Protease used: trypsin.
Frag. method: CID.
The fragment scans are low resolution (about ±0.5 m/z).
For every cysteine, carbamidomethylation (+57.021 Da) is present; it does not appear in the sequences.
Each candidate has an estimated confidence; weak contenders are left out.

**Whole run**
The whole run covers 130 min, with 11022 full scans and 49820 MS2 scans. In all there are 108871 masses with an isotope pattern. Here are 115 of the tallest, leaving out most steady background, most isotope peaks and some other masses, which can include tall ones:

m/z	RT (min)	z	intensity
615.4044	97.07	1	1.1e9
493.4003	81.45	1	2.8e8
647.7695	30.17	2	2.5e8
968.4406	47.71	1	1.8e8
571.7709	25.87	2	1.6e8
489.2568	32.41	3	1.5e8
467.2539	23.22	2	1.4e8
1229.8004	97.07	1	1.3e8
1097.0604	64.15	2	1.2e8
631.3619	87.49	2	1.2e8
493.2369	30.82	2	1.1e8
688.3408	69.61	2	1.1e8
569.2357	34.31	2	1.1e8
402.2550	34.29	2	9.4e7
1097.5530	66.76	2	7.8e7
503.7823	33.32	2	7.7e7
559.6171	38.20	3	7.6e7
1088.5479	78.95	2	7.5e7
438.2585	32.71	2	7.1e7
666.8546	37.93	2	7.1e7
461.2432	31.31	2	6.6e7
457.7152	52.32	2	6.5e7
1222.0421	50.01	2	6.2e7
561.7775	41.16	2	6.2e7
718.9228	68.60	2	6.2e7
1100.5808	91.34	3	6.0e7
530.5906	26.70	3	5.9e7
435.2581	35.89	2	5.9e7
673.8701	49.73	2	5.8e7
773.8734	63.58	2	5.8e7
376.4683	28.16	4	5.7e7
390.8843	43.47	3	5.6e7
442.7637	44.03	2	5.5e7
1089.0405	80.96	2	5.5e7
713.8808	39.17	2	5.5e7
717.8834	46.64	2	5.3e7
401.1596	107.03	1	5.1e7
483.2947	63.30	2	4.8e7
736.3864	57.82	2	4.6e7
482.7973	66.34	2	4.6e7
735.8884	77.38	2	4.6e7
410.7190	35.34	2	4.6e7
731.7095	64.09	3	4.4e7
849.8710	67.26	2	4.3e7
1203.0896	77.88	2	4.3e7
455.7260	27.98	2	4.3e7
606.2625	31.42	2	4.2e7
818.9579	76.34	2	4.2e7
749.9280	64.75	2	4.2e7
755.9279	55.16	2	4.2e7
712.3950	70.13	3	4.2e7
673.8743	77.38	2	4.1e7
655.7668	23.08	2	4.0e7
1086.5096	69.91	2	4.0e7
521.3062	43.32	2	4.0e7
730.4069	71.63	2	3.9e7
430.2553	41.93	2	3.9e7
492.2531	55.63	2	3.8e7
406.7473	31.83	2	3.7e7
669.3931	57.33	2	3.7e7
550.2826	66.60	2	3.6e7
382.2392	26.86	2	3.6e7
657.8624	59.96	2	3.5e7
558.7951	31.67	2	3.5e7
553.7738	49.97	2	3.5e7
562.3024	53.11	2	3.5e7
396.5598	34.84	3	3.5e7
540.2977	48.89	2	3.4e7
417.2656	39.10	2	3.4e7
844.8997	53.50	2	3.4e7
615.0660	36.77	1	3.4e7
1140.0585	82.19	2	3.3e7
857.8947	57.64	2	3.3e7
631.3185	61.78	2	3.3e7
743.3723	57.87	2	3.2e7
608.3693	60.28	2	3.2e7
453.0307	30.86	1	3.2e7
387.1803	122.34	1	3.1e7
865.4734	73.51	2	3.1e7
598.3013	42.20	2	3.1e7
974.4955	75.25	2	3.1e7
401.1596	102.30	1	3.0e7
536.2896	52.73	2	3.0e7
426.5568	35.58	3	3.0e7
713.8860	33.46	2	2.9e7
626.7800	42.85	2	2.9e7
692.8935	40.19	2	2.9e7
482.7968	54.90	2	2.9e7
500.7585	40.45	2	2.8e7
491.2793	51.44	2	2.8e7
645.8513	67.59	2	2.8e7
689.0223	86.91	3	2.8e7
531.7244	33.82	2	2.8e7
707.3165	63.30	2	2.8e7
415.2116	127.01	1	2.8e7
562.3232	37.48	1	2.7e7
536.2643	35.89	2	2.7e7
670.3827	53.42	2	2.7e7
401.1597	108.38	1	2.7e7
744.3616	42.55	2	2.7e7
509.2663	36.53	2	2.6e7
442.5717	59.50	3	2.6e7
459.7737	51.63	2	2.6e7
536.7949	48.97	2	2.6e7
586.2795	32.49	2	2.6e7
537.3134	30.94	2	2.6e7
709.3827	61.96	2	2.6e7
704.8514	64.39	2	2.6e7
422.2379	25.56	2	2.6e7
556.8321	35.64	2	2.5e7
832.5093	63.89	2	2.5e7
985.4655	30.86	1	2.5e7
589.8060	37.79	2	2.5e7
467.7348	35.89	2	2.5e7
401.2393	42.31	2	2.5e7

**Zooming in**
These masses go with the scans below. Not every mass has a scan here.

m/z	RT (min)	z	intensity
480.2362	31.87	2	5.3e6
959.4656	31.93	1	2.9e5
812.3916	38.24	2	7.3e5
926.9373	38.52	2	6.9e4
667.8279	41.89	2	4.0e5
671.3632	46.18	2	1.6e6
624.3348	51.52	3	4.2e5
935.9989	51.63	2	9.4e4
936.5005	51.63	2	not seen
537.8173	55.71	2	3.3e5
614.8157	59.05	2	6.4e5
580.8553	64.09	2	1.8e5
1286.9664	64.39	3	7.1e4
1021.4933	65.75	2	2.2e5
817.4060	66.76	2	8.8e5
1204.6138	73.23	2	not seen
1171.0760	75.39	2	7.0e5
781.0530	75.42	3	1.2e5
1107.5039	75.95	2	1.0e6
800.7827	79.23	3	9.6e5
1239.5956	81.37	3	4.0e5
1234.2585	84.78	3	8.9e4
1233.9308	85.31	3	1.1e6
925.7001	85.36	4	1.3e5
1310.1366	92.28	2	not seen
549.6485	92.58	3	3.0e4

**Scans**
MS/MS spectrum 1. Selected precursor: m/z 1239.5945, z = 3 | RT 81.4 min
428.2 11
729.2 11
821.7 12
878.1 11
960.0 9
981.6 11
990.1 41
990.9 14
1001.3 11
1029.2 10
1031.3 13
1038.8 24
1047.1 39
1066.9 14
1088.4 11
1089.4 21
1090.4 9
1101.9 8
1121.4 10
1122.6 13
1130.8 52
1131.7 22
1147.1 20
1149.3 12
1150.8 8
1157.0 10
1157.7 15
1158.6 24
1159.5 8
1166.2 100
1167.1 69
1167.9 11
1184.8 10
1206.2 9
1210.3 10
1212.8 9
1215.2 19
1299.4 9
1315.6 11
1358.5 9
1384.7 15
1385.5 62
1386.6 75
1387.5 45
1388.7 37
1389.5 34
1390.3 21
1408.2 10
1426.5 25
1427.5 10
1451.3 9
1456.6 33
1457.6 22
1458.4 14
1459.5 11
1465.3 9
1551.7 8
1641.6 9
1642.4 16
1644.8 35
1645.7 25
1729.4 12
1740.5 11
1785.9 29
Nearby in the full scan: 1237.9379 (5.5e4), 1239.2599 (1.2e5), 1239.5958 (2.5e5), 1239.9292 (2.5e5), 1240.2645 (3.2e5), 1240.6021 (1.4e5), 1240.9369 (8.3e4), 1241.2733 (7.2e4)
Ranking: {"VM[Oxidation]TILDVLSNHSVDEEYLGQAPEASWEEEPAIK via the M+1 peak": "outside chance", "VM[Oxidation]TILDVLSN[Deamidated]HSVDEEYLGQAPEASWEEEPAIK": "outside chance", "VM[Oxidation]TILDVLSNHSVDEEYLGQ[Deamidated]APEASWEEEPAIK": "outside chance"}
Annotation, taking the likeliest candidate:
428.2 → y4
729.2 → y13^2
821.7 → y15^2
878.1 → y16^2
960.0 → y17^2
981.6 → b17^2
1001.3 → y8
1029.2 → b18-H2O^2
1066.9 → b19^2
1088.4 → y9 or y19^2
1130.8 → b20^2
1157.0 → b21-H2O^2
1166.2 → b21^2
1358.5 → b25^2
1385.5 → y12
1408.2 → y25^2
1451.3 → b26^2
1456.6 → y13
1457.6 → y13 M+1
1641.6 → y15
1644.8 → b29^2

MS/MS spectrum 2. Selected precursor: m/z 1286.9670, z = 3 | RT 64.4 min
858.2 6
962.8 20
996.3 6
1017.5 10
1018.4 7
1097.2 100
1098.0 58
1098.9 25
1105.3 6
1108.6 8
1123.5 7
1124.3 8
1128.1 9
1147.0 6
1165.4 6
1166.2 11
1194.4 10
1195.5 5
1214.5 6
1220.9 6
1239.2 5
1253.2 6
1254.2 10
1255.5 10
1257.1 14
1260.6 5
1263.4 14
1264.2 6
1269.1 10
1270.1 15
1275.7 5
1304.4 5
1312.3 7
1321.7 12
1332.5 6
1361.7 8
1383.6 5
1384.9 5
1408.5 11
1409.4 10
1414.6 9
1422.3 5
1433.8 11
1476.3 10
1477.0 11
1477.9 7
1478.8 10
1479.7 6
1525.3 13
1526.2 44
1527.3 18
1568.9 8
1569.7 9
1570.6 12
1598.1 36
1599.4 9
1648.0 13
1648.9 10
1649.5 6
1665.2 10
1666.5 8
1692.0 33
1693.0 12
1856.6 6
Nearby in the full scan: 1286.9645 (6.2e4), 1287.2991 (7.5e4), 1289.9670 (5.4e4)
Ranking: {"EAYISTGSPSGSITTDEKPSIEGQEVAQTTFTDGIIK via the M+1 peak": "probable"}
Annotation:
1017.5 → y19^2 or y29^3
1123.5 → y10
1128.1 → y33^3
1254.2 → y23^2
1275.7 → y12-H2O
1332.5 → b26^2
1477.0 → y28^2
1525.3 → y29^2
1568.9 → y30^2
1598.1 → b31-H2O^2
1648.0 → y32^2

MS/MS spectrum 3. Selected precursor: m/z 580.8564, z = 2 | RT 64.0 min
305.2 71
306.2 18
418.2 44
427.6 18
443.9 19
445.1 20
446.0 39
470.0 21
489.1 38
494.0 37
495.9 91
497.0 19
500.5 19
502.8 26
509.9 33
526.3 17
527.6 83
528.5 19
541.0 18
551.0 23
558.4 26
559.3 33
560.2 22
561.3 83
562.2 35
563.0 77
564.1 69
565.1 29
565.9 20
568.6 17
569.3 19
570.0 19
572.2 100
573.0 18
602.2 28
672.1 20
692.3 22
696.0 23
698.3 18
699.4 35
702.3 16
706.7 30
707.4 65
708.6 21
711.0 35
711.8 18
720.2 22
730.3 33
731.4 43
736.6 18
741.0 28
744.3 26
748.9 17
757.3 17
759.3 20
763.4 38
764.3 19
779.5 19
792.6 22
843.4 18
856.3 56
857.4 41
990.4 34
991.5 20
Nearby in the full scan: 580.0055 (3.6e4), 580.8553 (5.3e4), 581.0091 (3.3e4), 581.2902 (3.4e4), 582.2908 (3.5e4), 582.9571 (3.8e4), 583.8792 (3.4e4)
Ranking: {"VAFLQLAISAK": "secure"}
Annotation:
305.2 → y3
418.2 → y4
489.1 → y5
495.9 → y9^2
559.3 → b5
602.2 → y6
672.1 → b6
730.3 → y7
843.4 → y8
856.3 → b8
990.4 → y9
991.5 → y9 M+1

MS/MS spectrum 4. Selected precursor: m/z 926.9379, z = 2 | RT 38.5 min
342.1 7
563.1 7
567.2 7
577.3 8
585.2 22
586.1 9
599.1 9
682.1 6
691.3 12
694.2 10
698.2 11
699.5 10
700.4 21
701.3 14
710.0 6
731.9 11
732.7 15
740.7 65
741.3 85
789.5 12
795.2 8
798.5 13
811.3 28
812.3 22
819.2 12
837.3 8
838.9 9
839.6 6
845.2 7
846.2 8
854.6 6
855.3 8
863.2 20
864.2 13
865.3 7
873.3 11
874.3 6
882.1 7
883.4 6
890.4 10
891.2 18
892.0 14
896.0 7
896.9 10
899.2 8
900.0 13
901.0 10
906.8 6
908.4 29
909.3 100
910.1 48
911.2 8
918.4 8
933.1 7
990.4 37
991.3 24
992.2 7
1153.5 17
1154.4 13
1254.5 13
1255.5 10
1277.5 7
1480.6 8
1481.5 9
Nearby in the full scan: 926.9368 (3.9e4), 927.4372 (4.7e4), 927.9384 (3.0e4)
Ranking: {"SGLDPETYGNQNSTITR": "secure"}
Annotation:
599.1 → b6
682.1 → b7-H2O
691.3 → y6
731.9 → y13-H2O^2
741.3 → y13^2
798.5 → y14^2
819.2 → y7
845.2 → b8-H2O
855.3 → y15^2
863.2 → b8
864.2 → b8 M+1
883.4 → y16^2
990.4 → y9
991.3 → y9 M+1
1153.5 → y10
1154.4 → y10 M+1
1254.5 → y11
1255.5 → y11 M+1
1480.6 → y13
1481.5 → y13 M+1

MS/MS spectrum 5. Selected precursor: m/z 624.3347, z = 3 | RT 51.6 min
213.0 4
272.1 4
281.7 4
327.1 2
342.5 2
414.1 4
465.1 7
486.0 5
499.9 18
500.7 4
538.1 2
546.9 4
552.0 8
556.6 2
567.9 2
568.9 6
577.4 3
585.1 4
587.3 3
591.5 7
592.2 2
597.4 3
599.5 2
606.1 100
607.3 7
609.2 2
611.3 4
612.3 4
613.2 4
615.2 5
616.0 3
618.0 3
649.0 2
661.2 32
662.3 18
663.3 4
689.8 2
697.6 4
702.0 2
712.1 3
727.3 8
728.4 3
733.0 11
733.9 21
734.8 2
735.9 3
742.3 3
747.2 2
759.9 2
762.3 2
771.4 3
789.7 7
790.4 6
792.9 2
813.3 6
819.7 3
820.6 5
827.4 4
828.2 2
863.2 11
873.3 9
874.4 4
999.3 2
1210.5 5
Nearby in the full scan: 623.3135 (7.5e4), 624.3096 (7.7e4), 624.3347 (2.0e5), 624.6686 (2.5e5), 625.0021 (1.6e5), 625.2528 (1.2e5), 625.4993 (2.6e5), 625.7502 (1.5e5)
Ranking: {"HVEVPVPDPQADEVLVK": "secure"}
Annotation:
465.1 → b4
499.9 → y9^2
585.1 → b11^2
587.3 → y5
606.1 → y11^2
661.2 → b6
662.3 → b6 M+1
813.3 → b15^2
863.2 → b16^2
873.3 → b8
874.4 → b8 M+1
1210.5 → y11

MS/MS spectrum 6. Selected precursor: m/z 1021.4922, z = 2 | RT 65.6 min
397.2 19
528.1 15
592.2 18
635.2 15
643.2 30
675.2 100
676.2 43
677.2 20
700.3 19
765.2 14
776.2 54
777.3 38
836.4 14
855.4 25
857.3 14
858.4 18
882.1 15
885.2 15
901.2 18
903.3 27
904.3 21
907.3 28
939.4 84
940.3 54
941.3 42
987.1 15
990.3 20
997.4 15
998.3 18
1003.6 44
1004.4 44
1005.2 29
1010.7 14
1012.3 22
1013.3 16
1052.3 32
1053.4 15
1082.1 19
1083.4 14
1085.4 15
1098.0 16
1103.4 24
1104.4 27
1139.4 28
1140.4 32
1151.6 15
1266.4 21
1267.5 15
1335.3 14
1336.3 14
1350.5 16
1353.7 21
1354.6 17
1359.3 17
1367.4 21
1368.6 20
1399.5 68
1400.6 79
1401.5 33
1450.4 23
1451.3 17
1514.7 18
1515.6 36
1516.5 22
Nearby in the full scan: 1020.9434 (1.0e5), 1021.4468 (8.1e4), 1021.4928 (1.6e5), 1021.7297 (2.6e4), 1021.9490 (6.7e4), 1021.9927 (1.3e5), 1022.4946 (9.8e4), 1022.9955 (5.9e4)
Ranking: {"ELGDIDPYSIYTPACTVK": "probable"}
Annotation:
528.1 → b5
643.2 → b6
675.2 → y6
676.2 → y6 M+1
700.3 → y12^2
776.2 → y7
885.2 → b8-H2O
903.3 → b8
939.4 → y8
940.3 → y8 M+1
990.3 → b9
1012.3 → precursor-H2O^2
1052.3 → y9
1053.4 → y9 M+1
1085.4 → b10-H2O
1103.4 → b10
1139.4 → y10
1266.4 → b11
1267.5 → b11 M+1
1367.4 → b12
1368.6 → b12 M+1
1399.5 → y12
1514.7 → y13

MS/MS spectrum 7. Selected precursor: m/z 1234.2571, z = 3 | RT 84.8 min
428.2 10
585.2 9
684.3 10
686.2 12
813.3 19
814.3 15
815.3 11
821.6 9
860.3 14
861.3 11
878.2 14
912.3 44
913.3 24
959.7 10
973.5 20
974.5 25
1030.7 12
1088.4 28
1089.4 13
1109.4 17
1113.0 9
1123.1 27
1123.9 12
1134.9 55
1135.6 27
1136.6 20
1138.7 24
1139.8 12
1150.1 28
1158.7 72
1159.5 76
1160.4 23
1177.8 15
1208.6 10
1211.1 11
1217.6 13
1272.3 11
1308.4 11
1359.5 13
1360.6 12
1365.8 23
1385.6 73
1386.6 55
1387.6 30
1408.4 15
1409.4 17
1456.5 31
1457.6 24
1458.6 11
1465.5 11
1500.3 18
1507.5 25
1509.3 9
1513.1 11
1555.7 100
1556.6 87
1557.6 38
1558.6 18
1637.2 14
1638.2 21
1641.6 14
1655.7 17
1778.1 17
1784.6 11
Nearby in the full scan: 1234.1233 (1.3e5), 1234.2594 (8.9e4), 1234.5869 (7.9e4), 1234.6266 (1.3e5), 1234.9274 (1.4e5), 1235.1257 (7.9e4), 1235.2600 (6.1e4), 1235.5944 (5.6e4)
Ranking: {"VMTILDVLSN[Deamidated]HSVDEEYLGQAPEASWEEEPAIK": "uncertain", "VMTILDVLSNHSVDEEYLGQ[Deamidated]APEASWEEEPAIK": "outside chance"}
The fragments leave the site open.
Annotation, taking the likeliest candidate:
428.2 → y4
686.2 → y6
821.6 → y15^2
878.2 → y16^2
959.7 → y17^2
974.5 → b17^2
1030.7 → b18^2
1088.4 → y9
1089.4 → y9 M+1
1123.1 → b20^2
1158.7 → b21^2
1159.5 → y10
1160.4 → y10 M+1
1385.6 → y12
1386.6 → y12 M+1
1408.4 → y25^2
1456.5 → y13
1457.6 → y13 M+1
1465.5 → y26^2
1637.2 → b29^2
1641.6 → y15
1778.1 → b32^2

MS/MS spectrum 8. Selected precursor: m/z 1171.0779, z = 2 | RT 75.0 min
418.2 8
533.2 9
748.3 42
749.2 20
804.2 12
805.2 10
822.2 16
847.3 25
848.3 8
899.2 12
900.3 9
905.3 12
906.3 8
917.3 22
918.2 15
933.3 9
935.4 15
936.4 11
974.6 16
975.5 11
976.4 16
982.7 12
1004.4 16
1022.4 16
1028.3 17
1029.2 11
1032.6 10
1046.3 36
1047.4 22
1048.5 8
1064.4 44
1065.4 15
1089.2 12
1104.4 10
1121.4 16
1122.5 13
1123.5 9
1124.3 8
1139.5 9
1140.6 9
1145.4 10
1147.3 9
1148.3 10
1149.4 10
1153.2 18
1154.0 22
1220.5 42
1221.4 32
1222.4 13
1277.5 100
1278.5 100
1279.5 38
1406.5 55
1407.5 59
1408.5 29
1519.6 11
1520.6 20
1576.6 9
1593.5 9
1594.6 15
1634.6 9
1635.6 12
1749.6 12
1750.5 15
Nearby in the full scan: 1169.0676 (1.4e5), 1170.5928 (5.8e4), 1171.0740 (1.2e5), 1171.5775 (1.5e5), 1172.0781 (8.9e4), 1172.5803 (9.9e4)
Ranking: {"LTYTLDDIEGPFEVSQDGTIK": "secure"}
Annotation:
418.2 → y4
533.2 → y5
748.3 → y7
749.2 → y7 M+1
804.2 → b7-H2O
822.2 → b7
847.3 → y8
848.3 → y8 M+1
917.3 → b8-H2O
918.2 → b8-H2O M+1
935.4 → b8
936.4 → b8 M+1
976.4 → y9
1046.3 → b9-H2O
1047.4 → b9-H2O M+1
1064.4 → b9
1065.4 → b9 M+1
1121.4 → b10
1122.5 → b10 M+1
1123.5 → y10
1124.3 → y10 M+1
1220.5 → y11
1221.4 → y11 M+1
1277.5 → y12
1278.5 → y12 M+1
1406.5 → y13
1407.5 → y13 M+1
1519.6 → y14
1634.6 → y15
1749.6 → y16
1750.5 → y16 M+1

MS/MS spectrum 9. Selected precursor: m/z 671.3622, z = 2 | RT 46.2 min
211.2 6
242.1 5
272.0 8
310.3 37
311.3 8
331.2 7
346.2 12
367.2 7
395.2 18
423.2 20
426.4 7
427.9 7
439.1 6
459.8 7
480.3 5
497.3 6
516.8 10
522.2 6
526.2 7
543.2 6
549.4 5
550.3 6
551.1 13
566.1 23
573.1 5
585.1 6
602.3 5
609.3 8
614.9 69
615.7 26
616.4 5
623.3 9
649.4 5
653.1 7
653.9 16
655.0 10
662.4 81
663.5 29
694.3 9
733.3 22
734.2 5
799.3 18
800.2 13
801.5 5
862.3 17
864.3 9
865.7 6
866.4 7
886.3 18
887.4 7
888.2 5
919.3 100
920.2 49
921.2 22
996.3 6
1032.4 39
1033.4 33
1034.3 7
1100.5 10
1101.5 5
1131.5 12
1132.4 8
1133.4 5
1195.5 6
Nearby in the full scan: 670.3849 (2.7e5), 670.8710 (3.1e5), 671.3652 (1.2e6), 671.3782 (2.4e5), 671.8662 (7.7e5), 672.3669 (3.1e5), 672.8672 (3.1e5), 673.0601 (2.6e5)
Ranking: {"LPVLGECNIGAAK": "secure"}
Annotation:
211.2 → b2
272.0 → y3-NH3
310.3 → b3
346.2 → y4
367.2 → y7^2
395.2 → a4
423.2 → b4
480.3 → b5
516.8 → y10^2
566.1 → y11^2
609.3 → b6
614.9 → y12^2
662.4 → precursor-H2O^2
733.3 → y7
734.2 → y7 M+1
862.3 → y8
866.4 → b8-NH3
919.3 → y9
920.2 → y9 M+1
996.3 → b9
1032.4 → y10
1131.5 → y11
1132.4 → y11 M+1
1195.5 → b12

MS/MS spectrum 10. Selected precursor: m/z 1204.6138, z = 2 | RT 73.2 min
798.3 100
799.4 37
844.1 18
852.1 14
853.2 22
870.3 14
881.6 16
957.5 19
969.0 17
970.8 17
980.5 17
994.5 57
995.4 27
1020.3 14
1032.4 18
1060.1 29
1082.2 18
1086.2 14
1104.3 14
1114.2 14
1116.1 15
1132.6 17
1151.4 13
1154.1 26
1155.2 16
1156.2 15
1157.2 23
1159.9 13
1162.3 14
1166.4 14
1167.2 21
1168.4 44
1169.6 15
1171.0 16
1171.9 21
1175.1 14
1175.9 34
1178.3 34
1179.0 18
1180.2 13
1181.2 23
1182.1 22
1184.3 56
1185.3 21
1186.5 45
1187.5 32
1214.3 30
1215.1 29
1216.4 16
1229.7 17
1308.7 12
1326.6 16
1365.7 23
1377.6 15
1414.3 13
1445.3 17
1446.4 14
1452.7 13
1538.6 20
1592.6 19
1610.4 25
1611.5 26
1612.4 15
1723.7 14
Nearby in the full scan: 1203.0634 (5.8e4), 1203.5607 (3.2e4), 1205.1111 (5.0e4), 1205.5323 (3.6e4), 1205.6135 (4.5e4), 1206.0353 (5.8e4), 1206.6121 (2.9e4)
Ranking: {"GYMVSFGQSSGTPDPVPLSAIAVK": "probable"}
Annotation:
798.3 → y8
799.4 → y8 M+1
852.1 → b8-H2O
853.2 → b8-NH3
870.3 → b8
994.5 → y10
995.4 → y10 M+1
1175.9 → y23^2
1184.3 → b12-H2O
1185.3 → b12-H2O M+1
1414.3 → b14
1538.6 → y16
1592.6 → b16-H2O
1610.4 → b16
1611.5 → b16 M+1
1723.7 → y18

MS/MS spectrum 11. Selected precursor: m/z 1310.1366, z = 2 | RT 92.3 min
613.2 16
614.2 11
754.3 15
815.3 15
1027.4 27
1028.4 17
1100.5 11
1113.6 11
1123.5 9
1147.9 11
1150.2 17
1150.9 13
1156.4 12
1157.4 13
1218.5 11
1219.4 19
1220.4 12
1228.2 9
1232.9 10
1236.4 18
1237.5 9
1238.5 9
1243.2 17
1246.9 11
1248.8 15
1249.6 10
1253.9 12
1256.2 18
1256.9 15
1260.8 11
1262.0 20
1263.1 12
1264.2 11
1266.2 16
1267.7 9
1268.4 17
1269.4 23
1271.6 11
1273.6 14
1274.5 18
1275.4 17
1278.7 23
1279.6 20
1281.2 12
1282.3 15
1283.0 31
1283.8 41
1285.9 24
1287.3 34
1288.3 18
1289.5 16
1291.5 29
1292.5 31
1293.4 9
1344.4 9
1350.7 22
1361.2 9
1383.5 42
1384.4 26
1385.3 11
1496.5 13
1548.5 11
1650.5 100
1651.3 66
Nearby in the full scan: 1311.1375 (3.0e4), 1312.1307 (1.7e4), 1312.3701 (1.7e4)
Ranking: {"VATFSEFNNLINLESWYELDSK": "probable"}
Annotation:
754.3 → y6
1027.4 → y8
1028.4 → y8 M+1
1156.4 → y9
1218.5 → b11-H2O
1219.4 → b11-NH3
1220.4 → b11-NH3 M+1
1236.4 → b11
1237.5 → b11 M+1
1269.4 → y10
1383.5 → y11
1384.4 → y11 M+1
1496.5 → y12

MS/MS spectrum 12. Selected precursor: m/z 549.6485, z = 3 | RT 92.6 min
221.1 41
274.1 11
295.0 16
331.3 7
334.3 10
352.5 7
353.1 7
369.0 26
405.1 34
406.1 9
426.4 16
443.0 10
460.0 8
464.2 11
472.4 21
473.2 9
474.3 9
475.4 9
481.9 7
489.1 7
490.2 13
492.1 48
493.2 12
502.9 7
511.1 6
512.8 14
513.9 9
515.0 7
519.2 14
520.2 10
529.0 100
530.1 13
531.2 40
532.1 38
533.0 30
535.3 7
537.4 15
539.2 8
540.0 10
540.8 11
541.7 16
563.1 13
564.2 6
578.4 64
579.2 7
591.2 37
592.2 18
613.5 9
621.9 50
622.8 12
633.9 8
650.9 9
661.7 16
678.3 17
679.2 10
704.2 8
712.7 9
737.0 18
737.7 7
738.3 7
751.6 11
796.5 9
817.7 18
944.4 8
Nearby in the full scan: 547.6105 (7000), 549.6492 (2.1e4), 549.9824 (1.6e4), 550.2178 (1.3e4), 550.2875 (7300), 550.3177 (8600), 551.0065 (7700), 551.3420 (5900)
Ranking: {"LQQILAEFLVSMVR": "probable"}
Annotation:
274.1 → y2
405.1 → y3
406.1 → y3 M+1
426.4 → y7^2
472.4 → b8^2
492.1 → y4
493.2 → y4 M+1
529.0 → b9^2
578.4 → b10^2
591.2 → y5
592.2 → y5 M+1
621.9 → b11^2
678.3 → b12-H2O^2
704.2 → y6
737.0 → b13^2
796.5 → b7

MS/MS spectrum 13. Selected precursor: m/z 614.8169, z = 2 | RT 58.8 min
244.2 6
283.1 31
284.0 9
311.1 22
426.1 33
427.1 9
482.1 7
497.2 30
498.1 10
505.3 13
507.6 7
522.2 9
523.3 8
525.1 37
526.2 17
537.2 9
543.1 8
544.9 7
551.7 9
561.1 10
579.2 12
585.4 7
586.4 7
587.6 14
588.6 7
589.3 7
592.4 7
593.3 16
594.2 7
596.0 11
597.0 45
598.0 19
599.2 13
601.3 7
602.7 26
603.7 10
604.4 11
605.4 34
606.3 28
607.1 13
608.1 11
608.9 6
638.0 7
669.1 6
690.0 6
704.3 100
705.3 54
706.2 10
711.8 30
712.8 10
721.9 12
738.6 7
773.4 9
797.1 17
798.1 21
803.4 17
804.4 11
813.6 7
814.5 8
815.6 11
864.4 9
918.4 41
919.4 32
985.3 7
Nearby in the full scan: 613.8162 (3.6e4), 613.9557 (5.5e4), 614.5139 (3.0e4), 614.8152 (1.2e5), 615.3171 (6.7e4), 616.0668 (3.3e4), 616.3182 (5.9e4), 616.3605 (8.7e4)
Ranking: {"YFDVPYSLPK": "secure"}
Annotation:
244.2 → y2
283.1 → a2
311.1 → b2
426.1 → b3
427.1 → b3 M+1
497.2 → a4
525.1 → b4
526.2 → b4 M+1
589.3 → y5-H2O
605.4 → precursor-H2O^2
704.3 → y6
705.3 → y6 M+1
803.4 → y7
804.4 → y7 M+1
918.4 → y8
985.3 → b8

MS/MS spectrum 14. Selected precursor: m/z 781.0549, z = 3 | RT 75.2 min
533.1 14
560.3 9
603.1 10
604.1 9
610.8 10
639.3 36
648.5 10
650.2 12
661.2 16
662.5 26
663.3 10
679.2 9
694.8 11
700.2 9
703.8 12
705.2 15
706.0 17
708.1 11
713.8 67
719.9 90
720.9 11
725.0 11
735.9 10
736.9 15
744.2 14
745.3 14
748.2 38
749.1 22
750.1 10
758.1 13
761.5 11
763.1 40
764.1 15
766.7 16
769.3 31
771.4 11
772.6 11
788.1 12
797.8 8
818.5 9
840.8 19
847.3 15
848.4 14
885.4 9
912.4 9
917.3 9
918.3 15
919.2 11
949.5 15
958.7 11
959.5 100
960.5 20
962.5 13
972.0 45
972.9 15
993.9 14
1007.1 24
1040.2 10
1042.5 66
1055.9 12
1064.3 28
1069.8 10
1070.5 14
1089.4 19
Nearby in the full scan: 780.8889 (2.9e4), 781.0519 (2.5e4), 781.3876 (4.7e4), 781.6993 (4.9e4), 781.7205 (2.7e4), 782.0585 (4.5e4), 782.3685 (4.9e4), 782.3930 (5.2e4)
The same neutral mass as scan 8, in a different charge state and at about the same time. Shared peaks include scan 8's y5, y7 and y8.
Ranking: {"LTYTLDDIEGPFEVSQDGTIK": "probable"}
Annotation:
533.1 → y5
610.8 → y11^2
639.3 → y12^2
661.2 → y6
703.8 → y13^2
748.2 → y7
749.1 → y7 M+1
840.8 → b15^2
847.3 → y8
917.3 → b8-H2O
962.5 → b17^2
1064.3 → b9 or y19^2

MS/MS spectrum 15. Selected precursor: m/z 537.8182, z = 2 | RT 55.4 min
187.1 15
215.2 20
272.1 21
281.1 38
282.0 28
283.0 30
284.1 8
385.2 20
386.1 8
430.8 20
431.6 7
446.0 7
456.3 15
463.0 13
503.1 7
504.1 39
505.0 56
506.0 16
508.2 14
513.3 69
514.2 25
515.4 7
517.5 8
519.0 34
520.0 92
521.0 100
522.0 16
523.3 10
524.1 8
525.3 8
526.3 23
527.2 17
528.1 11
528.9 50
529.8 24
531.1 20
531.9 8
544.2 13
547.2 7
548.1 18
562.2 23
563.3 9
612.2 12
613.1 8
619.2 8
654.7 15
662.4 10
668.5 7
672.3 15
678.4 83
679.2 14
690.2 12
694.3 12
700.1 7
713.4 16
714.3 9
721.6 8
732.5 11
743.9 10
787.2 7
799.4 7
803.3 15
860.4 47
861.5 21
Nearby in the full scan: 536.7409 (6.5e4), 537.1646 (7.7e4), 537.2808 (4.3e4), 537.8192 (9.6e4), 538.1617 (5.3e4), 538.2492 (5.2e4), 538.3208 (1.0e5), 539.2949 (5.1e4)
Ranking: {"TLFTVGALPR": "secure"}
Annotation:
187.1 → a2
215.2 → b2
272.1 → y2
385.2 → y3
430.8 → y8^2
456.3 → y4
513.3 → y5
514.2 → y5 M+1
528.9 → precursor-H2O^2
544.2 → b5-H2O
562.2 → b5
563.3 → b5 M+1
612.2 → y6
619.2 → b6
672.3 → b7-H2O
713.4 → y7
714.3 → y7 M+1
803.3 → b8
860.4 → y8
861.5 → y8 M+1

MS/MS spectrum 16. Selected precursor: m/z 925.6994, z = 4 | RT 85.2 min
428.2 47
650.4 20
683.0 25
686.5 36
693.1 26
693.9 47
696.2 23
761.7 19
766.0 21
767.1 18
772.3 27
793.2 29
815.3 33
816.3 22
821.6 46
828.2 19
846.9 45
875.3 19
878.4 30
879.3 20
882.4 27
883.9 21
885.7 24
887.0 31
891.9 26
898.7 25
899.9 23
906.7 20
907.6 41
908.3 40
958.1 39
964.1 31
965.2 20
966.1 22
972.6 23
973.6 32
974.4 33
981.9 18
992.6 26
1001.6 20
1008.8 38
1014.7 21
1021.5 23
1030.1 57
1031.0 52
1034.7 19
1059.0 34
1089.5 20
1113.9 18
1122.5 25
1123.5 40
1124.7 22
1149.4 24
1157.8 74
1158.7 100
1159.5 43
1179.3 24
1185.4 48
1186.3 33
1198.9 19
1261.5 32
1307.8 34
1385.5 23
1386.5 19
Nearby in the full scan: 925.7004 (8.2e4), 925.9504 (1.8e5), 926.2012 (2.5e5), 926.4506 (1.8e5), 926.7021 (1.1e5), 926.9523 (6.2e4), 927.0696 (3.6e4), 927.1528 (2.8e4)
Ranking: {"VMTILDVLSNHSVDEEYLGQAPEASWEEEPAIK": "secure"}
Annotation:
428.2 → y4
686.5 → y6
772.3 → b7
815.3 → y7
816.3 → y7 M+1
821.6 → y15^2
878.4 → y16^2
891.9 → b16^2
972.6 → b9
973.6 → b17^2
1001.6 → y8
1030.1 → b18^2
1059.0 → b19^2
1122.5 → b20^2
1123.5 → y30^3
1307.8 → y23^2
1385.5 → y12
1386.5 → y12 M+1

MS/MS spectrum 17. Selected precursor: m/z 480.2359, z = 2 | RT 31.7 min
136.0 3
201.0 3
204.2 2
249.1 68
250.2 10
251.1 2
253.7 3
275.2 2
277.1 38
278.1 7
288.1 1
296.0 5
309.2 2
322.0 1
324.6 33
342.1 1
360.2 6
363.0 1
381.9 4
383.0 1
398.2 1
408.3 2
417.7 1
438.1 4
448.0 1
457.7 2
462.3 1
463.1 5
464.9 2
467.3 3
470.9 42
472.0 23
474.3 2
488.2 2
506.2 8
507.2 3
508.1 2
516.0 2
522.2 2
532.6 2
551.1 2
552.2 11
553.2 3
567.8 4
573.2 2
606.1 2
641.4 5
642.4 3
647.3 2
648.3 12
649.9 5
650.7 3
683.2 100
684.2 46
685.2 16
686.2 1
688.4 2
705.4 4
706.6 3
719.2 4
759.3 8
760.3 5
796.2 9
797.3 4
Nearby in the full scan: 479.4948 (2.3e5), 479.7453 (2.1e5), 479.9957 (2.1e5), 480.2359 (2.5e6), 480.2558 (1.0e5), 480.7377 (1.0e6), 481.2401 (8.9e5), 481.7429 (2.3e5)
Ranking: {"YLMNYGAK": "probable"}
Annotation:
201.0 → y2-NH3
249.1 → a2
275.2 → y3
277.1 → b2
438.1 → y4
470.9 → precursor-H2O^2
552.2 → y5
553.2 → y5 M+1
683.2 → y6
684.2 → y6 M+1
796.2 → y7 or b7-NH3

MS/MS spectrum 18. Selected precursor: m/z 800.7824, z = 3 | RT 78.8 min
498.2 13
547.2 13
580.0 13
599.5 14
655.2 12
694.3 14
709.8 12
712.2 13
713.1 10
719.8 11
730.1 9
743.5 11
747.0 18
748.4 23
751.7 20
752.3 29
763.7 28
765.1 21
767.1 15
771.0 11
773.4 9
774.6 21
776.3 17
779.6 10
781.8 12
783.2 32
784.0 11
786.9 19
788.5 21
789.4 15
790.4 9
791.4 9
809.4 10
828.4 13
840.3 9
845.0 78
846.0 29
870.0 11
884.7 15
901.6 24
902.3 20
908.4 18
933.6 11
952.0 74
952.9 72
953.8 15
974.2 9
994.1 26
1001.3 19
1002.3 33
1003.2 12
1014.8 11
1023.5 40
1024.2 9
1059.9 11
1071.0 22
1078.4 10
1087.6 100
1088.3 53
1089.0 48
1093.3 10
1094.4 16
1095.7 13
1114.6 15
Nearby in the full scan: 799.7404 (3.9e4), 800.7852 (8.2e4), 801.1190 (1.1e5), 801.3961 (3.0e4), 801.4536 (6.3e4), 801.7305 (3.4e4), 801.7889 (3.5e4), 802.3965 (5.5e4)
Ranking: {"LLGDVTIAN[Deamidated]GGVMPNIHNLLLPK": "favoured", "LLGDVTIANGGVMPN[Deamidated]IHNLLLPK": "outside chance", "LLGDVTIANGGVMPNIHN[Deamidated]LLLPK": "outside chance"}
The fragments leave the site open.
Annotation, taking the likeliest candidate:
599.5 → b6
809.4 → y15^2
845.0 → y16^2
901.6 → y17^2
952.0 → y18^2
1087.6 → y21^2

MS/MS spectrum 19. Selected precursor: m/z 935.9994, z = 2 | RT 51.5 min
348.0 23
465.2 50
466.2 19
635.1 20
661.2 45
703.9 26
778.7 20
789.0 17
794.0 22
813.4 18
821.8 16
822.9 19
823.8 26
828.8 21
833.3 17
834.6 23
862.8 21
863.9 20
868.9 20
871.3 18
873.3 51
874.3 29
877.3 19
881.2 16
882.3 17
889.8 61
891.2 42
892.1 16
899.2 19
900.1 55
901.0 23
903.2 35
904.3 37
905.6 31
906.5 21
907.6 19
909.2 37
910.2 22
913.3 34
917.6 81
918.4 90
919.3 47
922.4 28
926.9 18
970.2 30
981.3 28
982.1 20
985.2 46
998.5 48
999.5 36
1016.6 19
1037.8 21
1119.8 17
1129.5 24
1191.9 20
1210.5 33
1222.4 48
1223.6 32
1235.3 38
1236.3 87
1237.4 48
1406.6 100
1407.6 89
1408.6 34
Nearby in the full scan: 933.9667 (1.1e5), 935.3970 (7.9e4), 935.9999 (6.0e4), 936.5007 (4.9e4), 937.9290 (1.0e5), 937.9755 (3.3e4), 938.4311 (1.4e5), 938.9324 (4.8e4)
Same neutral mass as scan 5, in a different charge state and at about the same time. Shared peaks include that scan's b4, b6, b8, b15^2 and y11.
Ranking: {"HVEVPVPDPQADEVLVK": "probable"}
Annotation:
348.0 → b3-H2O
465.2 → b4
466.2 → b4 M+1
661.2 → b6
703.9 → y13^2
813.4 → b15^2
873.3 → b8
874.3 → b8 M+1
926.9 → precursor-H2O^2
998.5 → y9
999.5 → y9 M+1
1210.5 → y11
1406.6 → y13
1407.6 → y13 M+1

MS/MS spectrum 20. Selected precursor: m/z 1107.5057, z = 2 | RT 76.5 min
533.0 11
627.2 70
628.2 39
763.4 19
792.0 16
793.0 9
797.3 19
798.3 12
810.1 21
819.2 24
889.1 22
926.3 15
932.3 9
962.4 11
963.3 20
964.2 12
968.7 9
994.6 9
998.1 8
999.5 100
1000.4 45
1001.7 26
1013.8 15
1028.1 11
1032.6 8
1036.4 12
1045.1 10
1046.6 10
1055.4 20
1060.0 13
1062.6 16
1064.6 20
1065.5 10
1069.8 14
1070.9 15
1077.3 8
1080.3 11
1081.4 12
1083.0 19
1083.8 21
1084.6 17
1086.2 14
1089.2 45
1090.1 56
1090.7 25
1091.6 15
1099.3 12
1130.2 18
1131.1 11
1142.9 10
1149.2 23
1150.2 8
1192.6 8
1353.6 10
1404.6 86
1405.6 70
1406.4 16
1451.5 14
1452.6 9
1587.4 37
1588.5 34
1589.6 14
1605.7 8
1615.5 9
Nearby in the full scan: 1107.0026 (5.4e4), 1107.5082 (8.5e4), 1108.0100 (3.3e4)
Ranking: {"FDSGCGWPAFYEGLPGAINR": "probable"}
Annotation:
627.2 → y6
792.0 → b7-H2O
793.0 → b7-H2O M+1
797.3 → y8
798.3 → y8 M+1
810.1 → b7
889.1 → b8-H2O
926.3 → y9
1404.6 → y13
1405.6 → y13 M+1
1587.4 → b14
1588.5 → b14 M+1

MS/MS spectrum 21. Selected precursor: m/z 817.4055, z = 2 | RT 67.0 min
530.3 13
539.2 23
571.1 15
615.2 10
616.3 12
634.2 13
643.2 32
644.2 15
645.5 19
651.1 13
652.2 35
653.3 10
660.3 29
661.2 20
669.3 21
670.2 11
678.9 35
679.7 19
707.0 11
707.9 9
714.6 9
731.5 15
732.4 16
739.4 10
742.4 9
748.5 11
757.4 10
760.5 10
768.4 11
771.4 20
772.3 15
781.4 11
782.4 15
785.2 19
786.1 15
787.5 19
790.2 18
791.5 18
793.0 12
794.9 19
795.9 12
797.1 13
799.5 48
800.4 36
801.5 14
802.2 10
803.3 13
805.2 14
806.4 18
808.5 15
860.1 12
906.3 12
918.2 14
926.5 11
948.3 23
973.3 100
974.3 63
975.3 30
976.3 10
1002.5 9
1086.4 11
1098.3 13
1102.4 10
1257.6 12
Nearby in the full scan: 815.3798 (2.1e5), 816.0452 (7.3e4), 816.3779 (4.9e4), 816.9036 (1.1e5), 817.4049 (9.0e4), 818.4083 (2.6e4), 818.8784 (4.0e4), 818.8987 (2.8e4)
Ranking: {"IYVGNLPWDVDDAR via the M+1 peak": "favoured"}
Annotation:
530.3 → b5-NH3
643.2 → b6-NH3
644.2 → b6-NH3 M+1
660.3 → b6
678.9 → y12^2
739.4 → b7-H2O
757.4 → b7
760.5 → y13^2
926.5 → b8-NH3
973.3 → y8
974.3 → y8 M+1
1086.4 → y9
1257.6 → y11

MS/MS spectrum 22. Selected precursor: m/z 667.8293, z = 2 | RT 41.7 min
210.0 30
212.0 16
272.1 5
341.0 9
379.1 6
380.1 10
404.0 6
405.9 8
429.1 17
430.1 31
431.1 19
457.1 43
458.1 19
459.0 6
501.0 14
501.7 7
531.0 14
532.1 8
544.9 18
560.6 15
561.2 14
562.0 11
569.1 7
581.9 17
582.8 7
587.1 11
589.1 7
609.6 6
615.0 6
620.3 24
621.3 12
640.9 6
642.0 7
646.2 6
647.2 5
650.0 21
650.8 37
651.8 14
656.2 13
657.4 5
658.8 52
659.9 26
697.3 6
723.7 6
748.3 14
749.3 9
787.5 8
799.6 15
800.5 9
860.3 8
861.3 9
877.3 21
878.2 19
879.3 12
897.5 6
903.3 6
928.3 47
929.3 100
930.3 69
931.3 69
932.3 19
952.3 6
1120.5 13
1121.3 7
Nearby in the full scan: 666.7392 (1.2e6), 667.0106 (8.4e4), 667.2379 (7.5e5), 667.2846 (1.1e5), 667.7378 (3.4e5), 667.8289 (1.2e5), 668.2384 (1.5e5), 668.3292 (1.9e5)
Ranking: {"TLGWEQYPQGR": "secure"}
Annotation:
272.1 → b3
430.1 → a4 or y7-H2O^2
457.1 → y4
560.6 → y9^2
569.1 → b5-H2O
587.1 → b5
620.3 → y5
621.3 → y5 M+1
658.8 → precursor-H2O^2
697.3 → b6-H2O
748.3 → y6
860.3 → b7-H2O or y7-NH3
861.3 → b7-NH3
877.3 → y7
1120.5 → y9
1121.3 → y9 M+1

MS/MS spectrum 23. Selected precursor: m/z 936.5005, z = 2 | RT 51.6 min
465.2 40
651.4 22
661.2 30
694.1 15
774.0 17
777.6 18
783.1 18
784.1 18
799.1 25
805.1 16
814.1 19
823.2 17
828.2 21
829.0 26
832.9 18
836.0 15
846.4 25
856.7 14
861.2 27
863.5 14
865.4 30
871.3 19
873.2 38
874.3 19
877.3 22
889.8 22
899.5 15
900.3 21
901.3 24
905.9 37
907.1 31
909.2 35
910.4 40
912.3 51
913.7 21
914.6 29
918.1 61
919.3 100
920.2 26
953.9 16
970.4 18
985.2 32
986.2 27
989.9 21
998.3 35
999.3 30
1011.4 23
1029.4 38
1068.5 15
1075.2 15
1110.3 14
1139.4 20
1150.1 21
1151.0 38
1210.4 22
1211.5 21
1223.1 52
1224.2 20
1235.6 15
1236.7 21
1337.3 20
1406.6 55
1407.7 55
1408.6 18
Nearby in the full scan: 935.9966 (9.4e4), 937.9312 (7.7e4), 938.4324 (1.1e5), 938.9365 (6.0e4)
Ranking: {"HVEVPVPDPQADEVLVK via the M+1 peak": "outside chance"}
Annotation:
465.2 → b4
661.2 → b6
873.2 → b8
874.3 → b8 M+1
901.3 → y8
970.4 → b9
998.3 → y9
1210.4 → y11
1211.5 → y11 M+1
1406.6 → y13
1407.7 → y13 M+1

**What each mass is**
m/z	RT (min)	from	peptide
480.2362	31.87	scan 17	YLMNYGAK
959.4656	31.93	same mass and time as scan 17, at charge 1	YLMNYGAK
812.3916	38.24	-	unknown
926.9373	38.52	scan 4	SGLDPETYGNQNSTITR
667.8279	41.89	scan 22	TLGWEQYPQGR
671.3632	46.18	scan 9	LPVLGECNIGAAK
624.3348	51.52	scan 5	HVEVPVPDPQADEVLVK
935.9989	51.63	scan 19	HVEVPVPDPQADEVLVK
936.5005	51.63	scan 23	HVEVPVPDPQADEVLVK via the M+1 peak (only a guess)
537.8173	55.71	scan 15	TLFTVGALPR
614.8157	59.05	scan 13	YFDVPYSLPK
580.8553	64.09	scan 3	VAFLQLAISAK
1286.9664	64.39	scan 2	EAYISTGSPSGSITTDEKPSIEGQEVAQTTFTDGIIK via the M+1 peak
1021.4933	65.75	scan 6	ELGDIDPYSIYTPACTVK
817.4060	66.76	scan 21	IYVGNLPWDVDDAR via the M+1 peak (uncertain)
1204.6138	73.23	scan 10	GYMVSFGQSSGTPDPVPLSAIAVK
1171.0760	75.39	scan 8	LTYTLDDIEGPFEVSQDGTIK
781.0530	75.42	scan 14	LTYTLDDIEGPFEVSQDGTIK
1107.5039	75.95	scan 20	FDSGCGWPAFYEGLPGAINR
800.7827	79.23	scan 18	LLGDVTIAN[Deamidated]GGVMPNIHNLLLPK (site uncertain)
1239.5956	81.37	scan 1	VM[Oxidation]TILDVLSNHSVDEEYLGQAPEASWEEEPAIK via the M+1 peak (only a guess)
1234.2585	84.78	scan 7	VMTILDVLSN[Deamidated]HSVDEEYLGQAPEASWEEEPAIK (only a guess)
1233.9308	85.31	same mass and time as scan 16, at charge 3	VMTILDVLSNHSVDEEYLGQAPEASWEEEPAIK
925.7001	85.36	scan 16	VMTILDVLSNHSVDEEYLGQAPEASWEEEPAIK
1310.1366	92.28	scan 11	VATFSEFNNLINLESWYELDSK
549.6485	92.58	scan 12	LQQILAEFLVSMVR